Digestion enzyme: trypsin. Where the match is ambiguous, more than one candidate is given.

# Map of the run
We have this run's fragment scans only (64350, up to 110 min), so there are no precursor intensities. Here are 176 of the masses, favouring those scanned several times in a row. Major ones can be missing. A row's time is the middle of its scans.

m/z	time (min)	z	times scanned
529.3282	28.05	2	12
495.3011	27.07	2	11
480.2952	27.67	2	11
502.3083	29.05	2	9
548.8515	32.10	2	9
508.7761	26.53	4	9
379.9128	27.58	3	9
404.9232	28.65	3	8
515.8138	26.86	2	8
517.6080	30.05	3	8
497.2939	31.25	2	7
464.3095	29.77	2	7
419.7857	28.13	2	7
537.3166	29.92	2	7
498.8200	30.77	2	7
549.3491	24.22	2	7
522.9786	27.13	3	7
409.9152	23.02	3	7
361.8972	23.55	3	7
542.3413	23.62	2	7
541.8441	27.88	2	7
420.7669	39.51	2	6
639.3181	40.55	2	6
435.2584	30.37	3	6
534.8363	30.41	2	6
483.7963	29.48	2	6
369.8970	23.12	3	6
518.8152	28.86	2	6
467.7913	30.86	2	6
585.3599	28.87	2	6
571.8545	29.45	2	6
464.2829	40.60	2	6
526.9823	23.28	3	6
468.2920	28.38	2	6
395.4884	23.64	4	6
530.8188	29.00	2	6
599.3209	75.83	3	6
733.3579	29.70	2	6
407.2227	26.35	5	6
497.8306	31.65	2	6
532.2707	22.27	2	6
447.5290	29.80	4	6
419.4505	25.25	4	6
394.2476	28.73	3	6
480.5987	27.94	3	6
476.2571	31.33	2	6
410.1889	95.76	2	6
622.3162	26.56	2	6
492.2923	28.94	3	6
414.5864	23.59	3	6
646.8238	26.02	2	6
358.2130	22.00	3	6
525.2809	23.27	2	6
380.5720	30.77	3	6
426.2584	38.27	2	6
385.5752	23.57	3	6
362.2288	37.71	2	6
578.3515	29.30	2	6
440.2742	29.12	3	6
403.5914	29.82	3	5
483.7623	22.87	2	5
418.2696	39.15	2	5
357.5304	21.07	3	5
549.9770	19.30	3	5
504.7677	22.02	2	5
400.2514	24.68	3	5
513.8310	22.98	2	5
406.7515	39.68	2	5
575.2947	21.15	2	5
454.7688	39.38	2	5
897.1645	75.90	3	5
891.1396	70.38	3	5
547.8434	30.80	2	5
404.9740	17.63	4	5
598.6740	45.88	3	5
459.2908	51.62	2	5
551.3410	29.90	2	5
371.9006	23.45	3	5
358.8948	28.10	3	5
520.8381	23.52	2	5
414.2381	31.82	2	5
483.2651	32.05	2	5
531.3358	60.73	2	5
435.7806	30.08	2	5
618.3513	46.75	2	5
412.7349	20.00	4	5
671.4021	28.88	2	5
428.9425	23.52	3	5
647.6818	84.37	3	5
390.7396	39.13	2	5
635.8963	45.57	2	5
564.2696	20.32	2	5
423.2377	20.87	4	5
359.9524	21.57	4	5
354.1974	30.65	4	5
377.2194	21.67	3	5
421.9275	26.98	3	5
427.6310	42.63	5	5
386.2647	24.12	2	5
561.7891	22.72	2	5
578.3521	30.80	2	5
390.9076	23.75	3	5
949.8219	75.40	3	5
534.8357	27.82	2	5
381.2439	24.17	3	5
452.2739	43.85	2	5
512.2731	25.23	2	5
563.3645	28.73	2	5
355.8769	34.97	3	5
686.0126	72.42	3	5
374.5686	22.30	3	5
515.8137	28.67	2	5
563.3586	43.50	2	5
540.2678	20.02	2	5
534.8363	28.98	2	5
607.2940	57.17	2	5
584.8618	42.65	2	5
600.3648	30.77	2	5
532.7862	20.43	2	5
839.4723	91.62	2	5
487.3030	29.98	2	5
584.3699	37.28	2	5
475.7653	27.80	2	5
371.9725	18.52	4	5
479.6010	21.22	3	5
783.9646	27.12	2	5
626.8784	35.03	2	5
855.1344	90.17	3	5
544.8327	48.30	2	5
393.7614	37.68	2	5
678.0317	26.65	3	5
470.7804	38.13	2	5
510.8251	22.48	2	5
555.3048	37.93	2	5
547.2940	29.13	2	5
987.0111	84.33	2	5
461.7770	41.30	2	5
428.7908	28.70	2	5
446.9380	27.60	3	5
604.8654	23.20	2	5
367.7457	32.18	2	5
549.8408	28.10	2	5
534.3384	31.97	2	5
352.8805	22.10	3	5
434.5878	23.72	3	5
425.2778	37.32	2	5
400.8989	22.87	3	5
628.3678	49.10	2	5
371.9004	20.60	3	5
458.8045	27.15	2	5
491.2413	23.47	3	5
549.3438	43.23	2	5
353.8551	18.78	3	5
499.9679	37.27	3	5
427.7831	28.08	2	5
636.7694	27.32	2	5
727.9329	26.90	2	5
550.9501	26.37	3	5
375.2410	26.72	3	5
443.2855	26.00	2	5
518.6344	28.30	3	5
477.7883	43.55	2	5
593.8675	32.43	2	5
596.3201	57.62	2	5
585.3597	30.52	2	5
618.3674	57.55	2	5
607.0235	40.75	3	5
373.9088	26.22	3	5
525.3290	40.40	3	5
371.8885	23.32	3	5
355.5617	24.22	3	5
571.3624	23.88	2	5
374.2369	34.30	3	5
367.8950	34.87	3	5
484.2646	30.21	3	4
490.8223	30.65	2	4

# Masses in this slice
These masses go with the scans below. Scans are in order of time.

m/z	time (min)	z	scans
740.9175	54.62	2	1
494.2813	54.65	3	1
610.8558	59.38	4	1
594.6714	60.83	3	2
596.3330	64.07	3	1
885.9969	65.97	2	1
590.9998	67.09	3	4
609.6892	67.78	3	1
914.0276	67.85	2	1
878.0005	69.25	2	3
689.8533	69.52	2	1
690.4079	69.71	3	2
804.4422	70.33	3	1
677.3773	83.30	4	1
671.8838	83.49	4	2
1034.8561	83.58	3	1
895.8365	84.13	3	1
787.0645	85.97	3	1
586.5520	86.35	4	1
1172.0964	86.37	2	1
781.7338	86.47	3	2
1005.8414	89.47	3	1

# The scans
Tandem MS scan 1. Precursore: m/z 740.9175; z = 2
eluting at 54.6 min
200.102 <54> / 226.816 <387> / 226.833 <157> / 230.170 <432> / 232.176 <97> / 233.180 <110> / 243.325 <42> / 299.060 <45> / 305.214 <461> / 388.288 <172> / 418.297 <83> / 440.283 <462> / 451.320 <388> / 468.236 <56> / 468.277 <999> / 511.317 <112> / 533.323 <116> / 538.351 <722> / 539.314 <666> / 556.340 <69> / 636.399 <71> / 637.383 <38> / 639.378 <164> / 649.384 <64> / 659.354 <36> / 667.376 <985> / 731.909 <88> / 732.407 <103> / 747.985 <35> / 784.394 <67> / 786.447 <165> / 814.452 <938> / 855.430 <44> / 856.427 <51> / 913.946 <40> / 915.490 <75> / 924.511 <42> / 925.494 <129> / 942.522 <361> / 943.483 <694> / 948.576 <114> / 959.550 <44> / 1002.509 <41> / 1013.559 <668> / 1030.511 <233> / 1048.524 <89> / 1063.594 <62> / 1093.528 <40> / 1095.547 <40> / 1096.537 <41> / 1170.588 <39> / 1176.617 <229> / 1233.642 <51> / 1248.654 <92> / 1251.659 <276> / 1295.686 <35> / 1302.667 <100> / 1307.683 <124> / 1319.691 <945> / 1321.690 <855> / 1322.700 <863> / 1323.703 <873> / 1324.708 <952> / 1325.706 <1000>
Fragment annotation: 451.32 y1 +K[+304.2071], 538.35 y2 +S, 942.52 y5 +QFE, 1013.56 y6 +A, 468.28 b1 +[+304.2071]-Y, 539.31 b2 +A, 667.38 b3 +Q, 943.48 b5 +FE, 1030.51 b6 +S, 649.38 y3-18, 924.51 y5-18, 925.49 y5-17, 440.28 a1, 511.32 a2, 639.38 a3, 915.49 a5, 731.91 precursor-18^2, 732.41 precursor-17^2, 200.10 int. AQ, 305.21 whole tag
Assignment: [+304.2071]-YAQFESK[+304.2071] - 0.99

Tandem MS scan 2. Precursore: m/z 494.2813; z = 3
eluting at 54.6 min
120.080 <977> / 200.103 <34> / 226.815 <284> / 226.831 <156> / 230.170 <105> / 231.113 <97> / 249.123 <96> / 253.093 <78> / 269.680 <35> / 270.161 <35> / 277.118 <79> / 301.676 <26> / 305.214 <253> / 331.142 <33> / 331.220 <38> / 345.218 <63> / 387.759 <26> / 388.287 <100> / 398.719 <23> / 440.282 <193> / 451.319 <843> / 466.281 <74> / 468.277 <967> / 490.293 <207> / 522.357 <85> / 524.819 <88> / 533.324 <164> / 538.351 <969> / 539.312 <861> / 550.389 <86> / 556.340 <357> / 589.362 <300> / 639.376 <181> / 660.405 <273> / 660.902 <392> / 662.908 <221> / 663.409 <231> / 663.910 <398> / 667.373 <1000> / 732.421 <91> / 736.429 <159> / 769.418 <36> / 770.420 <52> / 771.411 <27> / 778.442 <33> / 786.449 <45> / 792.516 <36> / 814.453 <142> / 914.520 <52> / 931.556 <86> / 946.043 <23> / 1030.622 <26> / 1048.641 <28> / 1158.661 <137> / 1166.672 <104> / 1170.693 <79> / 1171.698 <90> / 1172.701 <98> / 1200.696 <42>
The same neutral mass as scan 1, at another charge and at about the same time. Recurring here: that scan's b1, b2, b3, y1 and y2.
Fragment annotation: 451.32 y1 +K[+304.2071], 538.35 y2 +S, 269.68 y2^2, 468.28 b1 +[+304.2071]-Y, 539.31 b2 +A, 667.37 b3 +Q, 440.28 a1, 639.38 a3, 200.10 int. AQ, 249.12 int. FE-28, 277.12 int. FE, 120.08 Imm-F, 305.21 whole tag
Assignment: [+304.2071]-YAQFESK[+304.2071] - 0.99

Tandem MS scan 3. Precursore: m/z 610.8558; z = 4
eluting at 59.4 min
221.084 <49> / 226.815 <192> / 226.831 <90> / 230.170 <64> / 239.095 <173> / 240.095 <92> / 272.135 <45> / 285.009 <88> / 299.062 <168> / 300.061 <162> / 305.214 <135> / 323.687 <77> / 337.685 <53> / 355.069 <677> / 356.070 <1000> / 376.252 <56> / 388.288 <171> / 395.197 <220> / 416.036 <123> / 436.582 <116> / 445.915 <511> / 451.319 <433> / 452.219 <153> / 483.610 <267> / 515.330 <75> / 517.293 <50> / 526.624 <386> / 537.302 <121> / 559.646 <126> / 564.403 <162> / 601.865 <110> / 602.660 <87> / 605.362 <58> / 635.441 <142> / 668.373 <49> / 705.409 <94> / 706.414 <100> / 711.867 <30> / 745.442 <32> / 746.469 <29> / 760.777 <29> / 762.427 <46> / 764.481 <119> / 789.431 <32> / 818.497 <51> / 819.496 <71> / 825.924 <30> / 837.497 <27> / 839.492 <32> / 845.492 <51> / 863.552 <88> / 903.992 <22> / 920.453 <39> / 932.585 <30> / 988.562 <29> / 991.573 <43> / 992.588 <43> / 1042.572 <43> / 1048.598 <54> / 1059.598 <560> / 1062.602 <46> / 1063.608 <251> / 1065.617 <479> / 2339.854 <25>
Fragment annotation: 451.32 y1 +K[+304.2071], 564.40 y2 +I, 635.44 y3 +A, 764.48 y4 +E, 863.55 y5 +V, 992.59 y6 +Q[+0.9840], 537.30 b2 +[+304.2071]-MT, 337.69 b3^2 +H, 395.20 b4^2 +D, 452.22 b5^2 +N, 668.37 b6^2 +K[+304.2071], 445.92 b6^3, 483.61 b7^3 +L, 789.43 b8^2 +Q[+0.9840], 526.62 b8^3, 559.65 b9^3 +V, 602.66 b10^3 +E, 746.47 y4-18, 305.21 whole tag
Assignment: [+304.2071]-MTHDNK[+304.2071]LQ[+0.9840]VEAIK[+304.2071] - 0.99

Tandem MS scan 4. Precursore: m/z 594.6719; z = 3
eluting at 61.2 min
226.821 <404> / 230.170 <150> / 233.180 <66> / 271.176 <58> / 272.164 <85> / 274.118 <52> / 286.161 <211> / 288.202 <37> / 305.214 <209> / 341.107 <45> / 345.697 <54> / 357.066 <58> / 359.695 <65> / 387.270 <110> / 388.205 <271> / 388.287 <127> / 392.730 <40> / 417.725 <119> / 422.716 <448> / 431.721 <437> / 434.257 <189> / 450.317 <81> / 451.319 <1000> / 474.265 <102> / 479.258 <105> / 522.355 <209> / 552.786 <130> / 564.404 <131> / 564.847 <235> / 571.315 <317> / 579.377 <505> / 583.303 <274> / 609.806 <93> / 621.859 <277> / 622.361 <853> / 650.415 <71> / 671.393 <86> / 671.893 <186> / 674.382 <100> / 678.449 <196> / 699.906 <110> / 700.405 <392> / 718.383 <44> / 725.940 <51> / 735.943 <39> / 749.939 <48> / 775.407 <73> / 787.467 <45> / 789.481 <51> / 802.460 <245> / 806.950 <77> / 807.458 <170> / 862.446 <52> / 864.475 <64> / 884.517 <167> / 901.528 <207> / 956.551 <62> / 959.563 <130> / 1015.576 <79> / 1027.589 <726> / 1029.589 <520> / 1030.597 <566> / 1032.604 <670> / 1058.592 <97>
Fragment annotation: 451.32 y1 +K[+304.2071], 564.40 y2 +L, 678.45 y3 +N, 434.26 b1 +[+304.2071]-E, 571.32 b2 +H, 286.16 b2^2, 718.38 b3 +F, 359.70 b3^2, 775.41 b4 +G, 388.21 b4^2, 431.72 b5^2 +S, 552.79 b7^2 +LE, 609.81 b8^2 +N, 789.48 y4-18, 422.72 b5-18^2, 479.26 b6-18^2, 305.21 whole tag
Assignment: [+304.2071]-EHFGSLENLK[+304.2071] - 0.99

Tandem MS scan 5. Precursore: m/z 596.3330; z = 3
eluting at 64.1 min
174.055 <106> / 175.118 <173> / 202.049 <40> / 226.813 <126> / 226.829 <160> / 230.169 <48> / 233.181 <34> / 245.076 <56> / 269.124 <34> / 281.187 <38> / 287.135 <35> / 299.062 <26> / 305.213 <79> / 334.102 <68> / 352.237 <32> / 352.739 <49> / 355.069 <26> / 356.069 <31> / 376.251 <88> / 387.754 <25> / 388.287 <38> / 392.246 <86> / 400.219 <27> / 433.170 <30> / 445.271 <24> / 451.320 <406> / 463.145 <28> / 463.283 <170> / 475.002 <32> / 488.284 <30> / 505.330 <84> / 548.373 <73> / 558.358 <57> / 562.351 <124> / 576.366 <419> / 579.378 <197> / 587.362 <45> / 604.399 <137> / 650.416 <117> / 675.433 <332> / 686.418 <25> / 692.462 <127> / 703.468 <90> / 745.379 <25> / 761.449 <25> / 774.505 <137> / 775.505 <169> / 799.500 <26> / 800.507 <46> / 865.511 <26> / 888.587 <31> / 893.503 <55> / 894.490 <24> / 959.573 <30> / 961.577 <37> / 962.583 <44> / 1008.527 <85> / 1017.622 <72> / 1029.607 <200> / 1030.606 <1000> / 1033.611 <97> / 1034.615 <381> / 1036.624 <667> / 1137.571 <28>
Fragment annotation: 451.32 y1 +K[+304.2071], 579.38 y2 +Q, 650.42 y3 +A, 894.49 y5 +DE, 376.25 b1 +[+304.2071]-A, 463.28 b2 +S, 576.37 b3 +L, 675.43 b4 +V, 893.50 b5 +W[+31.9898], 1008.53 b6 +D, 1137.57 b7 +E, 562.35 y2-17, 761.45 y4-18, 445.27 b2-18, 558.36 b3-18, 548.37 a3, 865.51 a5, 433.17 int. VW[+31.9898]D, 463.15 int. W[+31.9898]DE, 305.21 whole tag
Assignment: [+304.2071]-ASLVW[+31.9898]DEAQK[+304.2071] - 0.90

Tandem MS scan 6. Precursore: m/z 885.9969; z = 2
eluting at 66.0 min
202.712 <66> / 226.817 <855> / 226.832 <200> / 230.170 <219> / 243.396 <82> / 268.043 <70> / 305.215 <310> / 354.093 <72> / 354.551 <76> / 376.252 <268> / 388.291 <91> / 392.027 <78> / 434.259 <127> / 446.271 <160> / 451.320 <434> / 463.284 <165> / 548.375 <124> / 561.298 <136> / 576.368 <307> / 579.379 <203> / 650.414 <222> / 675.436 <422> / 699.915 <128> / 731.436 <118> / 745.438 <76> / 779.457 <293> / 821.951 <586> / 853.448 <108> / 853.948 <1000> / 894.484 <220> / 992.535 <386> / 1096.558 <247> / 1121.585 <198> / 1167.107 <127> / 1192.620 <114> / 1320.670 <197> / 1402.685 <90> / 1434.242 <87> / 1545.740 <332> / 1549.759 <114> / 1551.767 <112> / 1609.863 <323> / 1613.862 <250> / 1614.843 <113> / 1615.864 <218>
Against scan 5, the neutral mass is about 16.00 Da lighter. Shared peaks include scan 5's b1, b2, b3, b4, y1, y2, y3 and y5. Shifted by that mass: that scan's b6 to 992.54, b7 to 1121.59.
Fragment annotation: 451.32 y1 +K[+304.2071], 579.38 y2 +Q, 650.41 y3 +A, 779.46 y4 +E, 894.48 y5 +D, 1096.56 y6 +W[+15.9949], 376.25 b1 +[+304.2071]-A, 463.28 b2 +S, 576.37 b3 +L, 675.44 b4 +V, 992.54 b6 +W[+15.9949]D, 1121.59 b7 +E, 1192.62 b8 +A, 1320.67 b9 +Q, 548.38 a3, 305.22 whole tag
Assignment: [+304.2071]-ASLVW[+15.9949]DEAQK[+304.2071] - 0.90

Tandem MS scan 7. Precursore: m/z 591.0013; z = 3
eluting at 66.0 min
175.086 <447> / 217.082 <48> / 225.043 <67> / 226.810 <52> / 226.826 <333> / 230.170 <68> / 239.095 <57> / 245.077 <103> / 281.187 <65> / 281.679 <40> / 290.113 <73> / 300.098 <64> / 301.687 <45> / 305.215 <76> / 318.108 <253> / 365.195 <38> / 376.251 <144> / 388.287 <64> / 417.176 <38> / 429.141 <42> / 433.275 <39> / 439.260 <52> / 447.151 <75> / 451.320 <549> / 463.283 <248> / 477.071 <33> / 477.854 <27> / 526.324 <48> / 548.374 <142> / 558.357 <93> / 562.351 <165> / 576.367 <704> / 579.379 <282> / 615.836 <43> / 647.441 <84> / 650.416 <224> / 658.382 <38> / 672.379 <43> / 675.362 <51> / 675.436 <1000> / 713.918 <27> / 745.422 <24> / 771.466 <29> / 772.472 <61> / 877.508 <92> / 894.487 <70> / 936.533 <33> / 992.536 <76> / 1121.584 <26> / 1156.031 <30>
The same neutral mass as scan 6, in a different charge state and at about the same time. Recurring here: scan 6's b3, b4, b6, b7, y1, y2, y3 and y5.
Fragment annotation: 451.32 y1 +K[+304.2071], 579.38 y2 +Q, 650.42 y3 +A, 894.49 y5 +DE, 376.25 b1 +[+304.2071]-A, 463.28 b2 +S, 576.37 b3 +L, 675.44 b4 +V, 877.51 b5 +W[+15.9949], 992.54 b6 +D, 1121.58 b7 +E, 562.35 y2-17, 281.68 y2-17^2, 558.36 b3-18, 548.37 a3, 647.44 a4, 217.08 int. DE-28, 245.08 int. DE, 290.11 int. W[+15.9949]D-28, 318.11 int. W[+15.9949]D, 417.18 int. VW[+15.9949]D, 429.14 int. W[+15.9949]DE-18, 447.15 int. W[+15.9949]DE, 305.22 whole tag
Assignment: [+304.2071]-ASLVW[+15.9949]DEAQK[+304.2071] - 0.90

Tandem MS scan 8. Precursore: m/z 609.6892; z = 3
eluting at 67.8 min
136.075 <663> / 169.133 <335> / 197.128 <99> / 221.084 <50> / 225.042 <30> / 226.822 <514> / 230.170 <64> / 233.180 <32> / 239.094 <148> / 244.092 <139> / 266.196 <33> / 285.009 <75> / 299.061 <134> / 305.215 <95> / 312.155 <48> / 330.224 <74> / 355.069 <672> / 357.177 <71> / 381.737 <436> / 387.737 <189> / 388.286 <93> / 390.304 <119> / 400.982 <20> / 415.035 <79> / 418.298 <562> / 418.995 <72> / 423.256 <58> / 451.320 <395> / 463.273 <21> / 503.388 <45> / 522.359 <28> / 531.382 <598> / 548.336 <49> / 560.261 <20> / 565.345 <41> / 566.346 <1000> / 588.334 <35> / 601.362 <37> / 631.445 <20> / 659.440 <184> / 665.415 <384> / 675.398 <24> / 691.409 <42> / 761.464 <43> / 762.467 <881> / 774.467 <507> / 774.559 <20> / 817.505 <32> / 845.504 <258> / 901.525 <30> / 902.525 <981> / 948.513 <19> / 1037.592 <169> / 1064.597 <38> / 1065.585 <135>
Fragment annotation: 451.32 y1 +K[+304.2071], 566.35 y2 +D, 665.42 y3 +V, 762.47 y4 +P, 381.74 y4^2, 463.27 y5^2 +Y, 418.30 b1 +[+304.2071]-L, 531.38 b2 +I, 659.44 b3 +Q, 774.47 b4 +D, 845.50 b5 +A, 902.53 b6 +G, 1065.59 b7 +Y, 548.34 y2-18, 390.30 a1, 503.39 a2, 631.45 a3, 817.51 a5, 1037.59 a7, 169.13 int. PV-28, 197.13 int. PV, 244.09 int. QD, 312.16 int. PVD, 357.18 int. IQD, 136.08 Imm-Y, 305.22 whole tag
Assignment: [+304.2071]-LIQDAGYPVDK[+304.2071] - 0.99

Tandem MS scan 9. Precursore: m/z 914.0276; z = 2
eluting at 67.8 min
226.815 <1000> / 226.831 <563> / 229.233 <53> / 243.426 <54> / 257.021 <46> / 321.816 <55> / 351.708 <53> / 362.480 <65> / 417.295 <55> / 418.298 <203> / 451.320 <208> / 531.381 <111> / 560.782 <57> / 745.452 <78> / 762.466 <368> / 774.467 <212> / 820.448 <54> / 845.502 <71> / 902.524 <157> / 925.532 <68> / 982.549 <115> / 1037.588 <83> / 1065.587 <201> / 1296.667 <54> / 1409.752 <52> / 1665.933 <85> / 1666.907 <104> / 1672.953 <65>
The same neutral mass as scan 8, at another charge and at about the same time. The peaks in common include scan 8's b1, b2, b4, b5, b6, b7, y1 and y4.
Fragment annotation: 451.32 y1 +K[+304.2071], 762.47 y4 +PVD, 925.53 y5 +Y, 982.55 y6 +G, 1296.67 y9 +QDA, 1409.75 y10 +I, 418.30 b1 +[+304.2071]-L, 531.38 b2 +I, 774.47 b4 +QD, 845.50 b5 +A, 902.52 b6 +G, 1065.59 b7 +Y, 1037.59 a7
Assignment: [+304.2071]-LIQDAGYPVDK[+304.2071] - 0.99

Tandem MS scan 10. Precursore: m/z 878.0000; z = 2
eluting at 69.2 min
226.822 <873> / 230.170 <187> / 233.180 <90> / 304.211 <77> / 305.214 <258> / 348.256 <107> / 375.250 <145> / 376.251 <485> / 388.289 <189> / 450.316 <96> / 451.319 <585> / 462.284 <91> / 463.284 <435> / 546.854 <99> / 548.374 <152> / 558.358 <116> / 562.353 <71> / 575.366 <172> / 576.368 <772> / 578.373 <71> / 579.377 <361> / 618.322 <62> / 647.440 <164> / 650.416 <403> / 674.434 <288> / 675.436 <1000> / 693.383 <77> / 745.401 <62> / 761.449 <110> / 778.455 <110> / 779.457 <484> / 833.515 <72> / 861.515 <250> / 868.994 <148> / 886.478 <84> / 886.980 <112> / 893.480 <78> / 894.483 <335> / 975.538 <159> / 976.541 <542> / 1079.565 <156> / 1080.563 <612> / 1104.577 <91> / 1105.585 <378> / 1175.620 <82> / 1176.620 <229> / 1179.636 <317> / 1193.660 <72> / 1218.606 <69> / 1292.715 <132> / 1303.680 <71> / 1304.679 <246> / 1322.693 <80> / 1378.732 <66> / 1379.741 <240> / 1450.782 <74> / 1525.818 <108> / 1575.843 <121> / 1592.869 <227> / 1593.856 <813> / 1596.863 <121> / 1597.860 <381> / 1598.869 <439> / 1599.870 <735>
Compared with scan 6, the neutral mass is about 15.99 Da lighter. The peaks in common include that scan's b2, b3, b4, y1, y2, y3, y4 and y5. Moved by the same mass: that scan's b6 to 976.54, b7 to 1105.59, b8 to 1176.62, b9 to 1304.68, y6 to 1080.56.
Fragment annotation: 451.32 y1 +K[+304.2071], 579.38 y2 +Q, 650.42 y3 +A, 779.46 y4 +E, 894.48 y5 +D, 1080.56 y6 +W, 1179.64 y7 +V, 1292.72 y8 +L, 1379.74 y9 +S, 376.25 b1 +[+304.2071]-A, 463.28 b2 +S, 576.37 b3 +L, 675.44 b4 +V, 861.52 b5 +W, 976.54 b6 +D, 1105.59 b7 +E, 1176.62 b8 +A, 1304.68 b9 +Q, 562.35 y2-17, 761.45 y4-18, 558.36 b3-18, 348.26 a1, 548.37 a3, 647.44 a4, 833.52 a5, 868.99 precursor-18^2, 305.21 whole tag
Assignment: [+304.2071]-ASLVWDEAQK[+304.2071] - 0.99

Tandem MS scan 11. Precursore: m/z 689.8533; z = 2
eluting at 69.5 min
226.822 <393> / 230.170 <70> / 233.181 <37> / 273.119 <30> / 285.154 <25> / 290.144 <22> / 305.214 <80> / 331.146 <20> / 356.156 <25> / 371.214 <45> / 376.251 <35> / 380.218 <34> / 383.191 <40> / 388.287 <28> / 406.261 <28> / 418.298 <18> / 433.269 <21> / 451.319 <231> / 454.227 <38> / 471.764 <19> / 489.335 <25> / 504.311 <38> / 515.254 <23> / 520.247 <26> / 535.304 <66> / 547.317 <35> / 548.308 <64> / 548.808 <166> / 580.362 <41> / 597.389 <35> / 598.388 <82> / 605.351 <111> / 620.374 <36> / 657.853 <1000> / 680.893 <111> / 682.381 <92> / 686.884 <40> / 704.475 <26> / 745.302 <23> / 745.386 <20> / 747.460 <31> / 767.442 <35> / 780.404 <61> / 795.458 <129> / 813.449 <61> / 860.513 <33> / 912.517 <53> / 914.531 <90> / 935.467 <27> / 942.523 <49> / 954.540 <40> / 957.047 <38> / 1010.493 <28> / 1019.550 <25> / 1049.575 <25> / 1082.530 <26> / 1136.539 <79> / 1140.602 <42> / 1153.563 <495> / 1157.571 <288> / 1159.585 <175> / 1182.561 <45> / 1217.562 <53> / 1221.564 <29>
Fragment annotation: 290.14 y2 +DR, 406.26 b1 +[+304.2071]-T, 535.30 b2 +E, 682.38 b3 +F, 795.46 b4 +L, 942.52 b5 +F, 273.12 y2-17, 520.25 y4-64, 780.40 y6-64, 914.53 a5, 657.85 precursor-64^2, 305.21 whole tag
Assignment: [+304.2071]-TEFLFM[+15.9949]DR - 0.90

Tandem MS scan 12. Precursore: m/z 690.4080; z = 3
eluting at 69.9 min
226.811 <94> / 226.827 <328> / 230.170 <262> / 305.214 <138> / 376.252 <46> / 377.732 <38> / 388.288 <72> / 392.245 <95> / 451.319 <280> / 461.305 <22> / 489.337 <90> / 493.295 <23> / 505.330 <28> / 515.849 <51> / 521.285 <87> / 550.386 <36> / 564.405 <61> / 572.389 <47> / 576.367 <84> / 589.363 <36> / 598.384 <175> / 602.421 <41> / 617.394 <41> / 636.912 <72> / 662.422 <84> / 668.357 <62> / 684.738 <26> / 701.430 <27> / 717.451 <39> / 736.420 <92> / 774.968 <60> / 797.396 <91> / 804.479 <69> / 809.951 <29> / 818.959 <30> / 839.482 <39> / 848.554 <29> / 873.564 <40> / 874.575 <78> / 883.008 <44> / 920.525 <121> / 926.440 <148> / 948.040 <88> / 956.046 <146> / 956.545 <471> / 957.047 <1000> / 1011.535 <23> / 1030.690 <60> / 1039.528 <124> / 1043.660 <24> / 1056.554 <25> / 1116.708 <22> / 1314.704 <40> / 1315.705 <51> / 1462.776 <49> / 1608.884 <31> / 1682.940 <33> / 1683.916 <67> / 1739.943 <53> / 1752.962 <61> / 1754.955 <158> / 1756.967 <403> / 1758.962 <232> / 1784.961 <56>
Fragment annotation: 451.32 y1 +K[+304.2071], 598.38 y2 +F, 1030.69 y3 +K[+304.2071], 515.85 y3^2, 572.39 y4^2 +I, 636.91 y5^2 +E, 701.43 y6^2 +E, 774.97 y7^2 +F, 839.48 y8^2 +E, 392.25 b1 +[+304.2071]-S, 521.29 b2 +E, 668.36 b3 +F, 797.40 b4 +E, 926.44 b5 +E, 1039.53 b6 +I, 736.42 b7^2 +K[+304.2071], 809.95 b8^2 +F, 493.30 a2, 1011.54 a6, 684.74 precursor-17^3, 804.48 int. EEIK[+304.2071], 305.21 whole tag
Assignment: [+304.2071]-SEFEEIK[+304.2071]FK[+304.2071] - 0.99

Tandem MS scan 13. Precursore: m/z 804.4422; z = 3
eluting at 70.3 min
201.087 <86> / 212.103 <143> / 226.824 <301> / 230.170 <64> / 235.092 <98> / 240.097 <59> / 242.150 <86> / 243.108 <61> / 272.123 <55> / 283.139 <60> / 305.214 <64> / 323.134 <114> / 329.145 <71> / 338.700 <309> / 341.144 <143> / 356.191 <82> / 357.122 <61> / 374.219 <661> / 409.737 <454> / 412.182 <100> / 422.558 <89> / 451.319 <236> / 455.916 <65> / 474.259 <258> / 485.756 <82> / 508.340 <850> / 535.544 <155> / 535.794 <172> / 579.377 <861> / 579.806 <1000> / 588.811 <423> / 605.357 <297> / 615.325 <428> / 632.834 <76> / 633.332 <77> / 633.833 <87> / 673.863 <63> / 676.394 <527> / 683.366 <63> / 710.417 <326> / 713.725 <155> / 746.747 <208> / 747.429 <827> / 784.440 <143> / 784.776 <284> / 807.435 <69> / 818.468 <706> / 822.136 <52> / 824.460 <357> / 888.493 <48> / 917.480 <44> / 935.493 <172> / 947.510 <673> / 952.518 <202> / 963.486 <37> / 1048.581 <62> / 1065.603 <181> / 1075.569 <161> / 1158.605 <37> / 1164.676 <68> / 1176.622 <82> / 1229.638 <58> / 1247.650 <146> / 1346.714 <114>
Fragment annotation: 451.32 y1 +K[+304.2071], 508.34 y2 +G, 579.38 y3 +A, 710.42 y4 +M, 824.46 y5 +N, 952.52 y6 +Q, 1065.60 y7 +L, 1164.68 y8 +V, 605.36 b3 +[+304.2071]-SNV, 676.39 b4 +A, 747.43 b5 +A, 818.47 b6 +A, 947.51 b7 +E, 1075.57 b8 +Q, 1176.62 b9 +T, 1247.65 b10 +A, 1346.71 b11 +V, 807.44 y5-17, 935.49 y6-17, 1048.58 y7-17, 1158.61 b9-18, 1229.64 b10-18, 201.09 int. AE, 242.15 int. LQ, 243.11 int. QN, 272.12 int. AAE, 329.15 int. AEQ, 356.19 int. LQN, 305.21 whole tag
Assignment: [+304.2071]-SNVAAAEQTAVLQNMAGK[+304.2071] - 0.99

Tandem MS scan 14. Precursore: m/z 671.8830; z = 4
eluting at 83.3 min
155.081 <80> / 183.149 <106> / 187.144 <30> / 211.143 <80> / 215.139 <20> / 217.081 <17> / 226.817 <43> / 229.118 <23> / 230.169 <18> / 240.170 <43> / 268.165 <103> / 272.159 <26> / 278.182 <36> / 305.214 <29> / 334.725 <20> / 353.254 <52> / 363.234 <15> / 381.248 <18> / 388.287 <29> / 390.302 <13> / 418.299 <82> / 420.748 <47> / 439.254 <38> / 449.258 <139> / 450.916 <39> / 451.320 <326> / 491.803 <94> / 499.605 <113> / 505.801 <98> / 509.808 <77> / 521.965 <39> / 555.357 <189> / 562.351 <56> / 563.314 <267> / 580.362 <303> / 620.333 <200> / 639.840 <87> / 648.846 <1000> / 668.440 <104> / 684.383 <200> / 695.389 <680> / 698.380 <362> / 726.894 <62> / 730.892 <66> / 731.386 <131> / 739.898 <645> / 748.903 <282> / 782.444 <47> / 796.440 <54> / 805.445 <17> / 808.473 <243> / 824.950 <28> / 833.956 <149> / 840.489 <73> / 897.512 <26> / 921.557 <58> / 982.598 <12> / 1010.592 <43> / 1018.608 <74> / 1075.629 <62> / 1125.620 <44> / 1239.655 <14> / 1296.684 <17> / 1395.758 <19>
Fragment annotation: 451.32 y1 +K[+304.2071], 580.36 y2 +E, 695.39 y3 +D, 808.47 y4 +I, 921.56 y5 +L, 1018.61 y6 +P, 509.81 y6^2, 1075.63 y7 +G, 418.30 b1 +[+304.2071]-L, 555.36 b2 +H, 278.18 b2^2, 668.44 b3 +I, 334.73 b3^2, 363.23 b4^2 +G, 840.49 b5 +D, 420.75 b5^2, 897.51 b6 +G, 449.26 b6^2, 1010.59 b7 +L, 505.80 b7^2, 1125.62 b8 +D, 563.31 b8^2, 1239.66 b9 +N, 620.33 b9^2, 1296.68 b10 +G, 648.85 b10^2, 1395.76 b11 +V, 698.38 b11^2, 748.90 b12^2 +T, 805.45 b13^2 +I, 833.96 b14^2 +G, 562.35 y2-18, 639.84 b10-18^2, 739.90 b12-18^2, 796.44 b13-18^2, 824.95 b14-18^2, 390.30 a1, 982.60 a7, 155.08 int. GP, 183.15 int. PL-28, 187.14 int. TI-28, 211.14 int. PL, 215.14 int. TI, 229.12 int. LD, 268.17 int. IGP, 272.16 int. TIG, 381.25 int. IGPL, 439.25 int. PLID, 305.21 whole tag
Assignment: [+304.2071]-LHIGDGLDNGVTIGPLIDEK[+304.2071] - 0.99

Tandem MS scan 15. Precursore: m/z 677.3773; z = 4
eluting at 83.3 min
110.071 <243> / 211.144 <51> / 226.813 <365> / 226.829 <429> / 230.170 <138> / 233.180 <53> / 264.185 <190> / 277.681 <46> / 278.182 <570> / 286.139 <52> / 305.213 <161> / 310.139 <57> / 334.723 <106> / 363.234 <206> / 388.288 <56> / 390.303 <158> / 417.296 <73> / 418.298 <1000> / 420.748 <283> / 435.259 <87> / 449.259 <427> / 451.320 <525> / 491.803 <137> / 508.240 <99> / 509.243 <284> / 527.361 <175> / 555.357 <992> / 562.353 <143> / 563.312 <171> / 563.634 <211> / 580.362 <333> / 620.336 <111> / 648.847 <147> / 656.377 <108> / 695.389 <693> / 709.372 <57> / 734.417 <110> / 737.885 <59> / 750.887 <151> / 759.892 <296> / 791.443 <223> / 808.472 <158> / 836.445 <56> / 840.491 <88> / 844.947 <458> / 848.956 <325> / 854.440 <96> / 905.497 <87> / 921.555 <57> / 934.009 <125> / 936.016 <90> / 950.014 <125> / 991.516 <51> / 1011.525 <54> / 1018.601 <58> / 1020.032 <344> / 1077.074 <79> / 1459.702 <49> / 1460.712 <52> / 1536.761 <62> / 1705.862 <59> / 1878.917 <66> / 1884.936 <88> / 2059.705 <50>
Fragment annotation: none made
Assignment: none found

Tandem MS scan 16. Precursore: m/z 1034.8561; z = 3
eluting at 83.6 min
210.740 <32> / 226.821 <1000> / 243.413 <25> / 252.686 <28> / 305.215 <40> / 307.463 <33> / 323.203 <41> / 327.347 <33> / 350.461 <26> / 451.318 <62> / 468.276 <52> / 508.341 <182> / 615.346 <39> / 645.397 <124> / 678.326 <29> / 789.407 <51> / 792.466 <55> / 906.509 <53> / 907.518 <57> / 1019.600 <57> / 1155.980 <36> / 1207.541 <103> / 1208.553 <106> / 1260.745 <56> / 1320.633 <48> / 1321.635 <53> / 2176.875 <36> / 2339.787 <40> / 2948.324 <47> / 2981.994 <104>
Fragment annotation: 451.32 y1 +K[+304.2071], 508.34 y2 +G, 645.40 y3 +H, 323.20 y3^2, 792.47 y4 +F, 906.51 y5 +N, 1019.60 y6 +L, 468.28 b1 +[+304.2071]-Y, 615.35 b2 +F, 789.41 b4 +SS, 1207.54 b8, 1320.63 b9 +I, 305.22 whole tag, 907.52 y5 iso1, 1208.55 b8 iso1, 1321.64 b9 iso1
Assignment: [+304.2071]-YFSSTDSDITLGDDYVLNFHGK[+304.2071] - 0.99

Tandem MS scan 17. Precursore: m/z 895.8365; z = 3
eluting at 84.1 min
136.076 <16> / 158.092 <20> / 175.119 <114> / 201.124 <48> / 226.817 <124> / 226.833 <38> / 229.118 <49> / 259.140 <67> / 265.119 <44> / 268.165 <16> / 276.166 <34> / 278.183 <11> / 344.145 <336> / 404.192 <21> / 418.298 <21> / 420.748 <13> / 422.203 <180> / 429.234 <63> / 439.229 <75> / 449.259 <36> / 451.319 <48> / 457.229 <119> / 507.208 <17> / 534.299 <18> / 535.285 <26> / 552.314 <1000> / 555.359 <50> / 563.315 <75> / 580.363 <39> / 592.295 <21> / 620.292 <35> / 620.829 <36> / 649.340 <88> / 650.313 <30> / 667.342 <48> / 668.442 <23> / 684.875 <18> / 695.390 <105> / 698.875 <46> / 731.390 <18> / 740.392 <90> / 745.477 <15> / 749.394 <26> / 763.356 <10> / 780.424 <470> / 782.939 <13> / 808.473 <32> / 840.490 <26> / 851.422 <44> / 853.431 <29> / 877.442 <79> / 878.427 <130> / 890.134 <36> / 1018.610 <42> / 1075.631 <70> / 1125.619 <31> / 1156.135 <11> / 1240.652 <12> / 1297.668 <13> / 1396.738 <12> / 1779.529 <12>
Against scan 14, the neutral mass is about 0.98 Da heavier. The peaks in common include that scan's b8, b8^2, y1, y2, y3, y4, y6 and y7. Moved by the same mass, divided by the ion's charge: that scan's b9 to 1240.65, b9^2 to 620.83, b10 to 1297.67, b10^2 to 649.34, b11 to 1396.74.
Fragment annotation: 451.32 y1 +K[+304.2071], 580.36 y2 +E, 695.39 y3 +D, 808.47 y4 +I, 1018.61 y6 +PL, 1075.63 y7 +G, 418.30 b1 +[+304.2071]-L, 555.36 b2 +H, 278.18 b2^2, 668.44 b3 +I, 840.49 b5 +GD, 420.75 b5^2, 449.26 b6^2 +G, 1125.62 b8 +LD, 563.32 b8^2, 1240.65 b9 +N[+0.9840], 620.83 b9^2, 1297.67 b10 +G, 649.34 b10^2, 1396.74 b11 +V, 698.88 b11^2, 749.39 b12^2 +T, 740.39 b12-18^2, 268.17 int. IGP, 344.15 int. LDN[+0.9840]
Assignment: [+304.2071]-LHIGDGLDN[+0.9840]GVTIGPLIDEK[+304.2071] - 0.99

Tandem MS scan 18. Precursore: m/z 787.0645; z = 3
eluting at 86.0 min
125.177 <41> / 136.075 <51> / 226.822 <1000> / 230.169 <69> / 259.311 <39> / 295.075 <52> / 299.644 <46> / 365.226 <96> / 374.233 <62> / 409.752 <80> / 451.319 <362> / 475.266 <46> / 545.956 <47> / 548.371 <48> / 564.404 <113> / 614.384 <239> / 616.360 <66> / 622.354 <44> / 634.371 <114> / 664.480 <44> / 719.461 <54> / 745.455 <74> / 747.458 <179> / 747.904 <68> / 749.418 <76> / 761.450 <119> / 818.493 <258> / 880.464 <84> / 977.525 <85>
Fragment annotation: 451.32 y1 +K[+304.2071], 614.38 y2 +Y, 761.45 y3 +F, 977.53 y5 +SE, 634.37 b3 +[+304.2071]-DIT, 747.46 b4 +L, 818.49 b5 +A, 616.36 b3-18, 719.46 a4, 136.08 Imm-Y
Assignment: [+304.2071]-DITLAM[+15.9949]DC[+57.0215]AASEFYK[+304.2071] - 0.99

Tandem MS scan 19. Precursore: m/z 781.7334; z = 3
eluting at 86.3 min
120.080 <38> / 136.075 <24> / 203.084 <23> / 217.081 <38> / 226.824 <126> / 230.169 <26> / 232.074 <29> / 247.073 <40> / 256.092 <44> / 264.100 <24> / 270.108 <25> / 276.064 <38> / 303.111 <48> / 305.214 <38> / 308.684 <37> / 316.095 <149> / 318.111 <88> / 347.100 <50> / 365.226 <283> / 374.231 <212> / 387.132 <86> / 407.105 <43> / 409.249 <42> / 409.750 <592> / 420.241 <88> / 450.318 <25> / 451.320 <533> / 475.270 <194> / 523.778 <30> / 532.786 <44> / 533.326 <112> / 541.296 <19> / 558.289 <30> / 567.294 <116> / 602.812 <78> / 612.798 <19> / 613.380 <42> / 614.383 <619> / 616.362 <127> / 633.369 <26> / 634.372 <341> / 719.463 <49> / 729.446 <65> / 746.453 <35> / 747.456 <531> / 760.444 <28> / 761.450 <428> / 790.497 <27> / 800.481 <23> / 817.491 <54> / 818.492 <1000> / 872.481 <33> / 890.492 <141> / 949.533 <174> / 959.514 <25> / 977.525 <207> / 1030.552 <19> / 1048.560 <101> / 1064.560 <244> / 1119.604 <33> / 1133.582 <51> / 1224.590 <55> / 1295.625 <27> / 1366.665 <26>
Against scan 18, the neutral mass is about 15.99 Da lighter. Recurring here: that scan's b3, b4, b5, y1, y2, y3 and y5.
Fragment annotation: 451.32 y1 +K[+304.2071], 614.38 y2 +Y, 761.45 y3 +F, 890.49 y4 +E, 977.53 y5 +S, 1048.56 y6 +A, 1119.60 y7 +A, 420.24 b1 +[+304.2071]-D, 533.33 b2 +I, 634.37 b3 +T, 747.46 b4 +L, 818.49 b5 +A, 949.53 b6 +M, 1064.56 b7 +D, 1224.59 b8 +C[+57.0215], 1295.63 b9 +A, 1366.67 b10 +A, 872.48 y4-18, 959.51 y5-18, 1030.55 y6-18, 616.36 b3-18, 729.45 b4-18, 800.48 b5-18, 719.46 a4, 790.50 a5, 203.08 int. AM, 217.08 int. SE, 232.07 int. C[+57.0215]A, 247.07 int. MD, 276.06 int. DC[+57.0215], 303.11 int. C[+57.0215]AA, 318.11 int. AMD, 347.10 int. DC[+57.0215]A, 407.11 int. MDC[+57.0215], 120.08 Imm-F, 136.08 Imm-Y, 305.21 whole tag
Assignment: [+304.2071]-DITLAMDC[+57.0215]AASEFYK[+304.2071] - 0.99

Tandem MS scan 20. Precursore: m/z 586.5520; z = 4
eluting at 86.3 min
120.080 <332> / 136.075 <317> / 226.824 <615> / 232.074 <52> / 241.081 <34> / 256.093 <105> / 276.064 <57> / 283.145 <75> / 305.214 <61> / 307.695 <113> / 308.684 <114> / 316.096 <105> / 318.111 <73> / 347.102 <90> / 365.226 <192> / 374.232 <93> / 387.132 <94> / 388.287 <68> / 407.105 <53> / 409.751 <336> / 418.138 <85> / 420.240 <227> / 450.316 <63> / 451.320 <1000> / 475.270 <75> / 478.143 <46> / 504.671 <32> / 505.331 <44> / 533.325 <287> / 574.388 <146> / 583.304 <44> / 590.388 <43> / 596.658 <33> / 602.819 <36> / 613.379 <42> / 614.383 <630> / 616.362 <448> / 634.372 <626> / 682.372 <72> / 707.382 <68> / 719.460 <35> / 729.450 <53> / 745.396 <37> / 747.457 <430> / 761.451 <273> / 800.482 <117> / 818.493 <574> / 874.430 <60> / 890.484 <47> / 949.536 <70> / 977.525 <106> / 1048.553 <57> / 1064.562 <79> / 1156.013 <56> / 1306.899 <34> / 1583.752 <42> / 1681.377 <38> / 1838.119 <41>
The same neutral mass as scan 19, at another charge and at about the same time. Recurring here: scan 19's b5, b6, b7, y1, y2, y3, y5 and y6.
Fragment annotation: 451.32 y1 +K[+304.2071], 614.38 y2 +Y, 307.70 y2^2, 761.45 y3 +F, 977.53 y5 +SE, 1048.55 y6 +A, 420.24 b1 +[+304.2071]-D, 533.33 b2 +I, 634.37 b3 +T, 747.46 b4 +L, 818.49 b5 +A, 949.54 b6 +M, 1064.56 b7 +D, 616.36 b3-18, 729.45 b4-18, 800.48 b5-18, 505.33 a2, 719.46 a4, 232.07 int. C[+57.0215]A, 276.06 int. DC[+57.0215], 318.11 int. AMD, 347.10 int. DC[+57.0215]A, 407.11 int. MDC[+57.0215], 418.14 int. DC[+57.0215]AA, 478.14 int. AMDC[+57.0215], 120.08 Imm-F, 136.08 Imm-Y, 305.21 whole tag
Assignment: [+304.2071]-DITLAMDC[+57.0215]AASEFYK[+304.2071] - 0.99

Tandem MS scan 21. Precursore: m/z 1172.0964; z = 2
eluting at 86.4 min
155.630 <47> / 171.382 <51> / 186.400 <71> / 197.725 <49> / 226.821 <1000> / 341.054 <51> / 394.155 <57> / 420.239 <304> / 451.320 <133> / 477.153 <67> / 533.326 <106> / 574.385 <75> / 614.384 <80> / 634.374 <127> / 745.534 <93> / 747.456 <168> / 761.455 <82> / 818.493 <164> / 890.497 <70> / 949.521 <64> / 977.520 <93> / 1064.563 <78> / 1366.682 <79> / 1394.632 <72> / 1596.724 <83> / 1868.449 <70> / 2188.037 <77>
Same neutral mass as scan 19, in a different charge state and at about the same time. Shared peaks include scan 19's b6, b7, b10, y1, y2, y3, y4 and y5.
Fragment annotation: 451.32 y1 +K[+304.2071], 614.38 y2 +Y, 761.46 y3 +F, 890.50 y4 +E, 977.52 y5 +S, 1596.72 y11, 420.24 b1 +[+304.2071]-D, 533.33 b2 +I, 634.37 b3 +T, 747.46 b4 +L, 818.49 b5 +A, 949.52 b6 +M, 1064.56 b7 +D, 1366.68 b10 +C[+57.0215]AA
Assignment: [+304.2071]-DITLAMDC[+57.0215]AASEFYK[+304.2071] - 0.99

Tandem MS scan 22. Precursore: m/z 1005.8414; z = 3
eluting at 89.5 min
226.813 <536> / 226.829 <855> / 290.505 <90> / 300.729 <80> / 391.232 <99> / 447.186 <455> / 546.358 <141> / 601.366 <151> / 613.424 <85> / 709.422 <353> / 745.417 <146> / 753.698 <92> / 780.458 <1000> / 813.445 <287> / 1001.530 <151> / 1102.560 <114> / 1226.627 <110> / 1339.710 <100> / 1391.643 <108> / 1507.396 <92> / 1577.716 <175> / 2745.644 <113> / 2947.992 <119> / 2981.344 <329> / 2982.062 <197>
Fragment annotation: 601.37 y5, 813.45 y7 +PD, 1001.53 y9 +ST, 1102.56 y10 +T, 1391.64 y12 +C[+57.0215]E, 1577.72 y13 +W, 546.36 b3 +[+304.2071]-GLA, 709.42 b4 +Y, 780.46 b5 +A, 1226.63 b9, 1339.71 b10 +L, 447.19 int. PYAD
Assignment: [+304.2071]-GLAYAPYADLVWC[+57.0215]ETSTPDLELAR - 0.90

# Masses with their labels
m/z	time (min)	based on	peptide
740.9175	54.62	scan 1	[+304.2071]-YAQFESK[+304.2071]
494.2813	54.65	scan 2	[+304.2071]-YAQFESK[+304.2071]
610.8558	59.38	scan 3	[+304.2071]-MTHDNK[+304.2071]LQ[+0.9840]VEAIK[+304.2071]
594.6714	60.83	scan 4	[+304.2071]-EHFGSLENLK[+304.2071]
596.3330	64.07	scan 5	[+304.2071]-ASLVW[+31.9898]DEAQK[+304.2071]
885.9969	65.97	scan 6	[+304.2071]-ASLVW[+15.9949]DEAQK[+304.2071]
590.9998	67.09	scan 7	[+304.2071]-ASLVW[+15.9949]DEAQK[+304.2071]
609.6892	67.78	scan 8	[+304.2071]-LIQDAGYPVDK[+304.2071]
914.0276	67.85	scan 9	[+304.2071]-LIQDAGYPVDK[+304.2071]
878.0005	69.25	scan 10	[+304.2071]-ASLVWDEAQK[+304.2071]
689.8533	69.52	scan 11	[+304.2071]-TEFLFM[+15.9949]DR
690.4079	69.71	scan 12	[+304.2071]-SEFEEIK[+304.2071]FK[+304.2071]
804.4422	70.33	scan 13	[+304.2071]-SNVAAAEQTAVLQNMAGK[+304.2071]
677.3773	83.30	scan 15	no label
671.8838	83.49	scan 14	[+304.2071]-LHIGDGLDNGVTIGPLIDEK[+304.2071]
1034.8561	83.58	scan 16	[+304.2071]-YFSSTDSDITLGDDYVLNFHGK[+304.2071]
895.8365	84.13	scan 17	[+304.2071]-LHIGDGLDN[+0.9840]GVTIGPLIDEK[+304.2071]
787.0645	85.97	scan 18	[+304.2071]-DITLAM[+15.9949]DC[+57.0215]AASEFYK[+304.2071]
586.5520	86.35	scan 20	[+304.2071]-DITLAMDC[+57.0215]AASEFYK[+304.2071]
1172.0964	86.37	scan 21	[+304.2071]-DITLAMDC[+57.0215]AASEFYK[+304.2071]
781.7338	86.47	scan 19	[+304.2071]-DITLAMDC[+57.0215]AASEFYK[+304.2071]
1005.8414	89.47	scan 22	[+304.2071]-GLAYAPYADLVWC[+57.0215]ETSTPDLELAR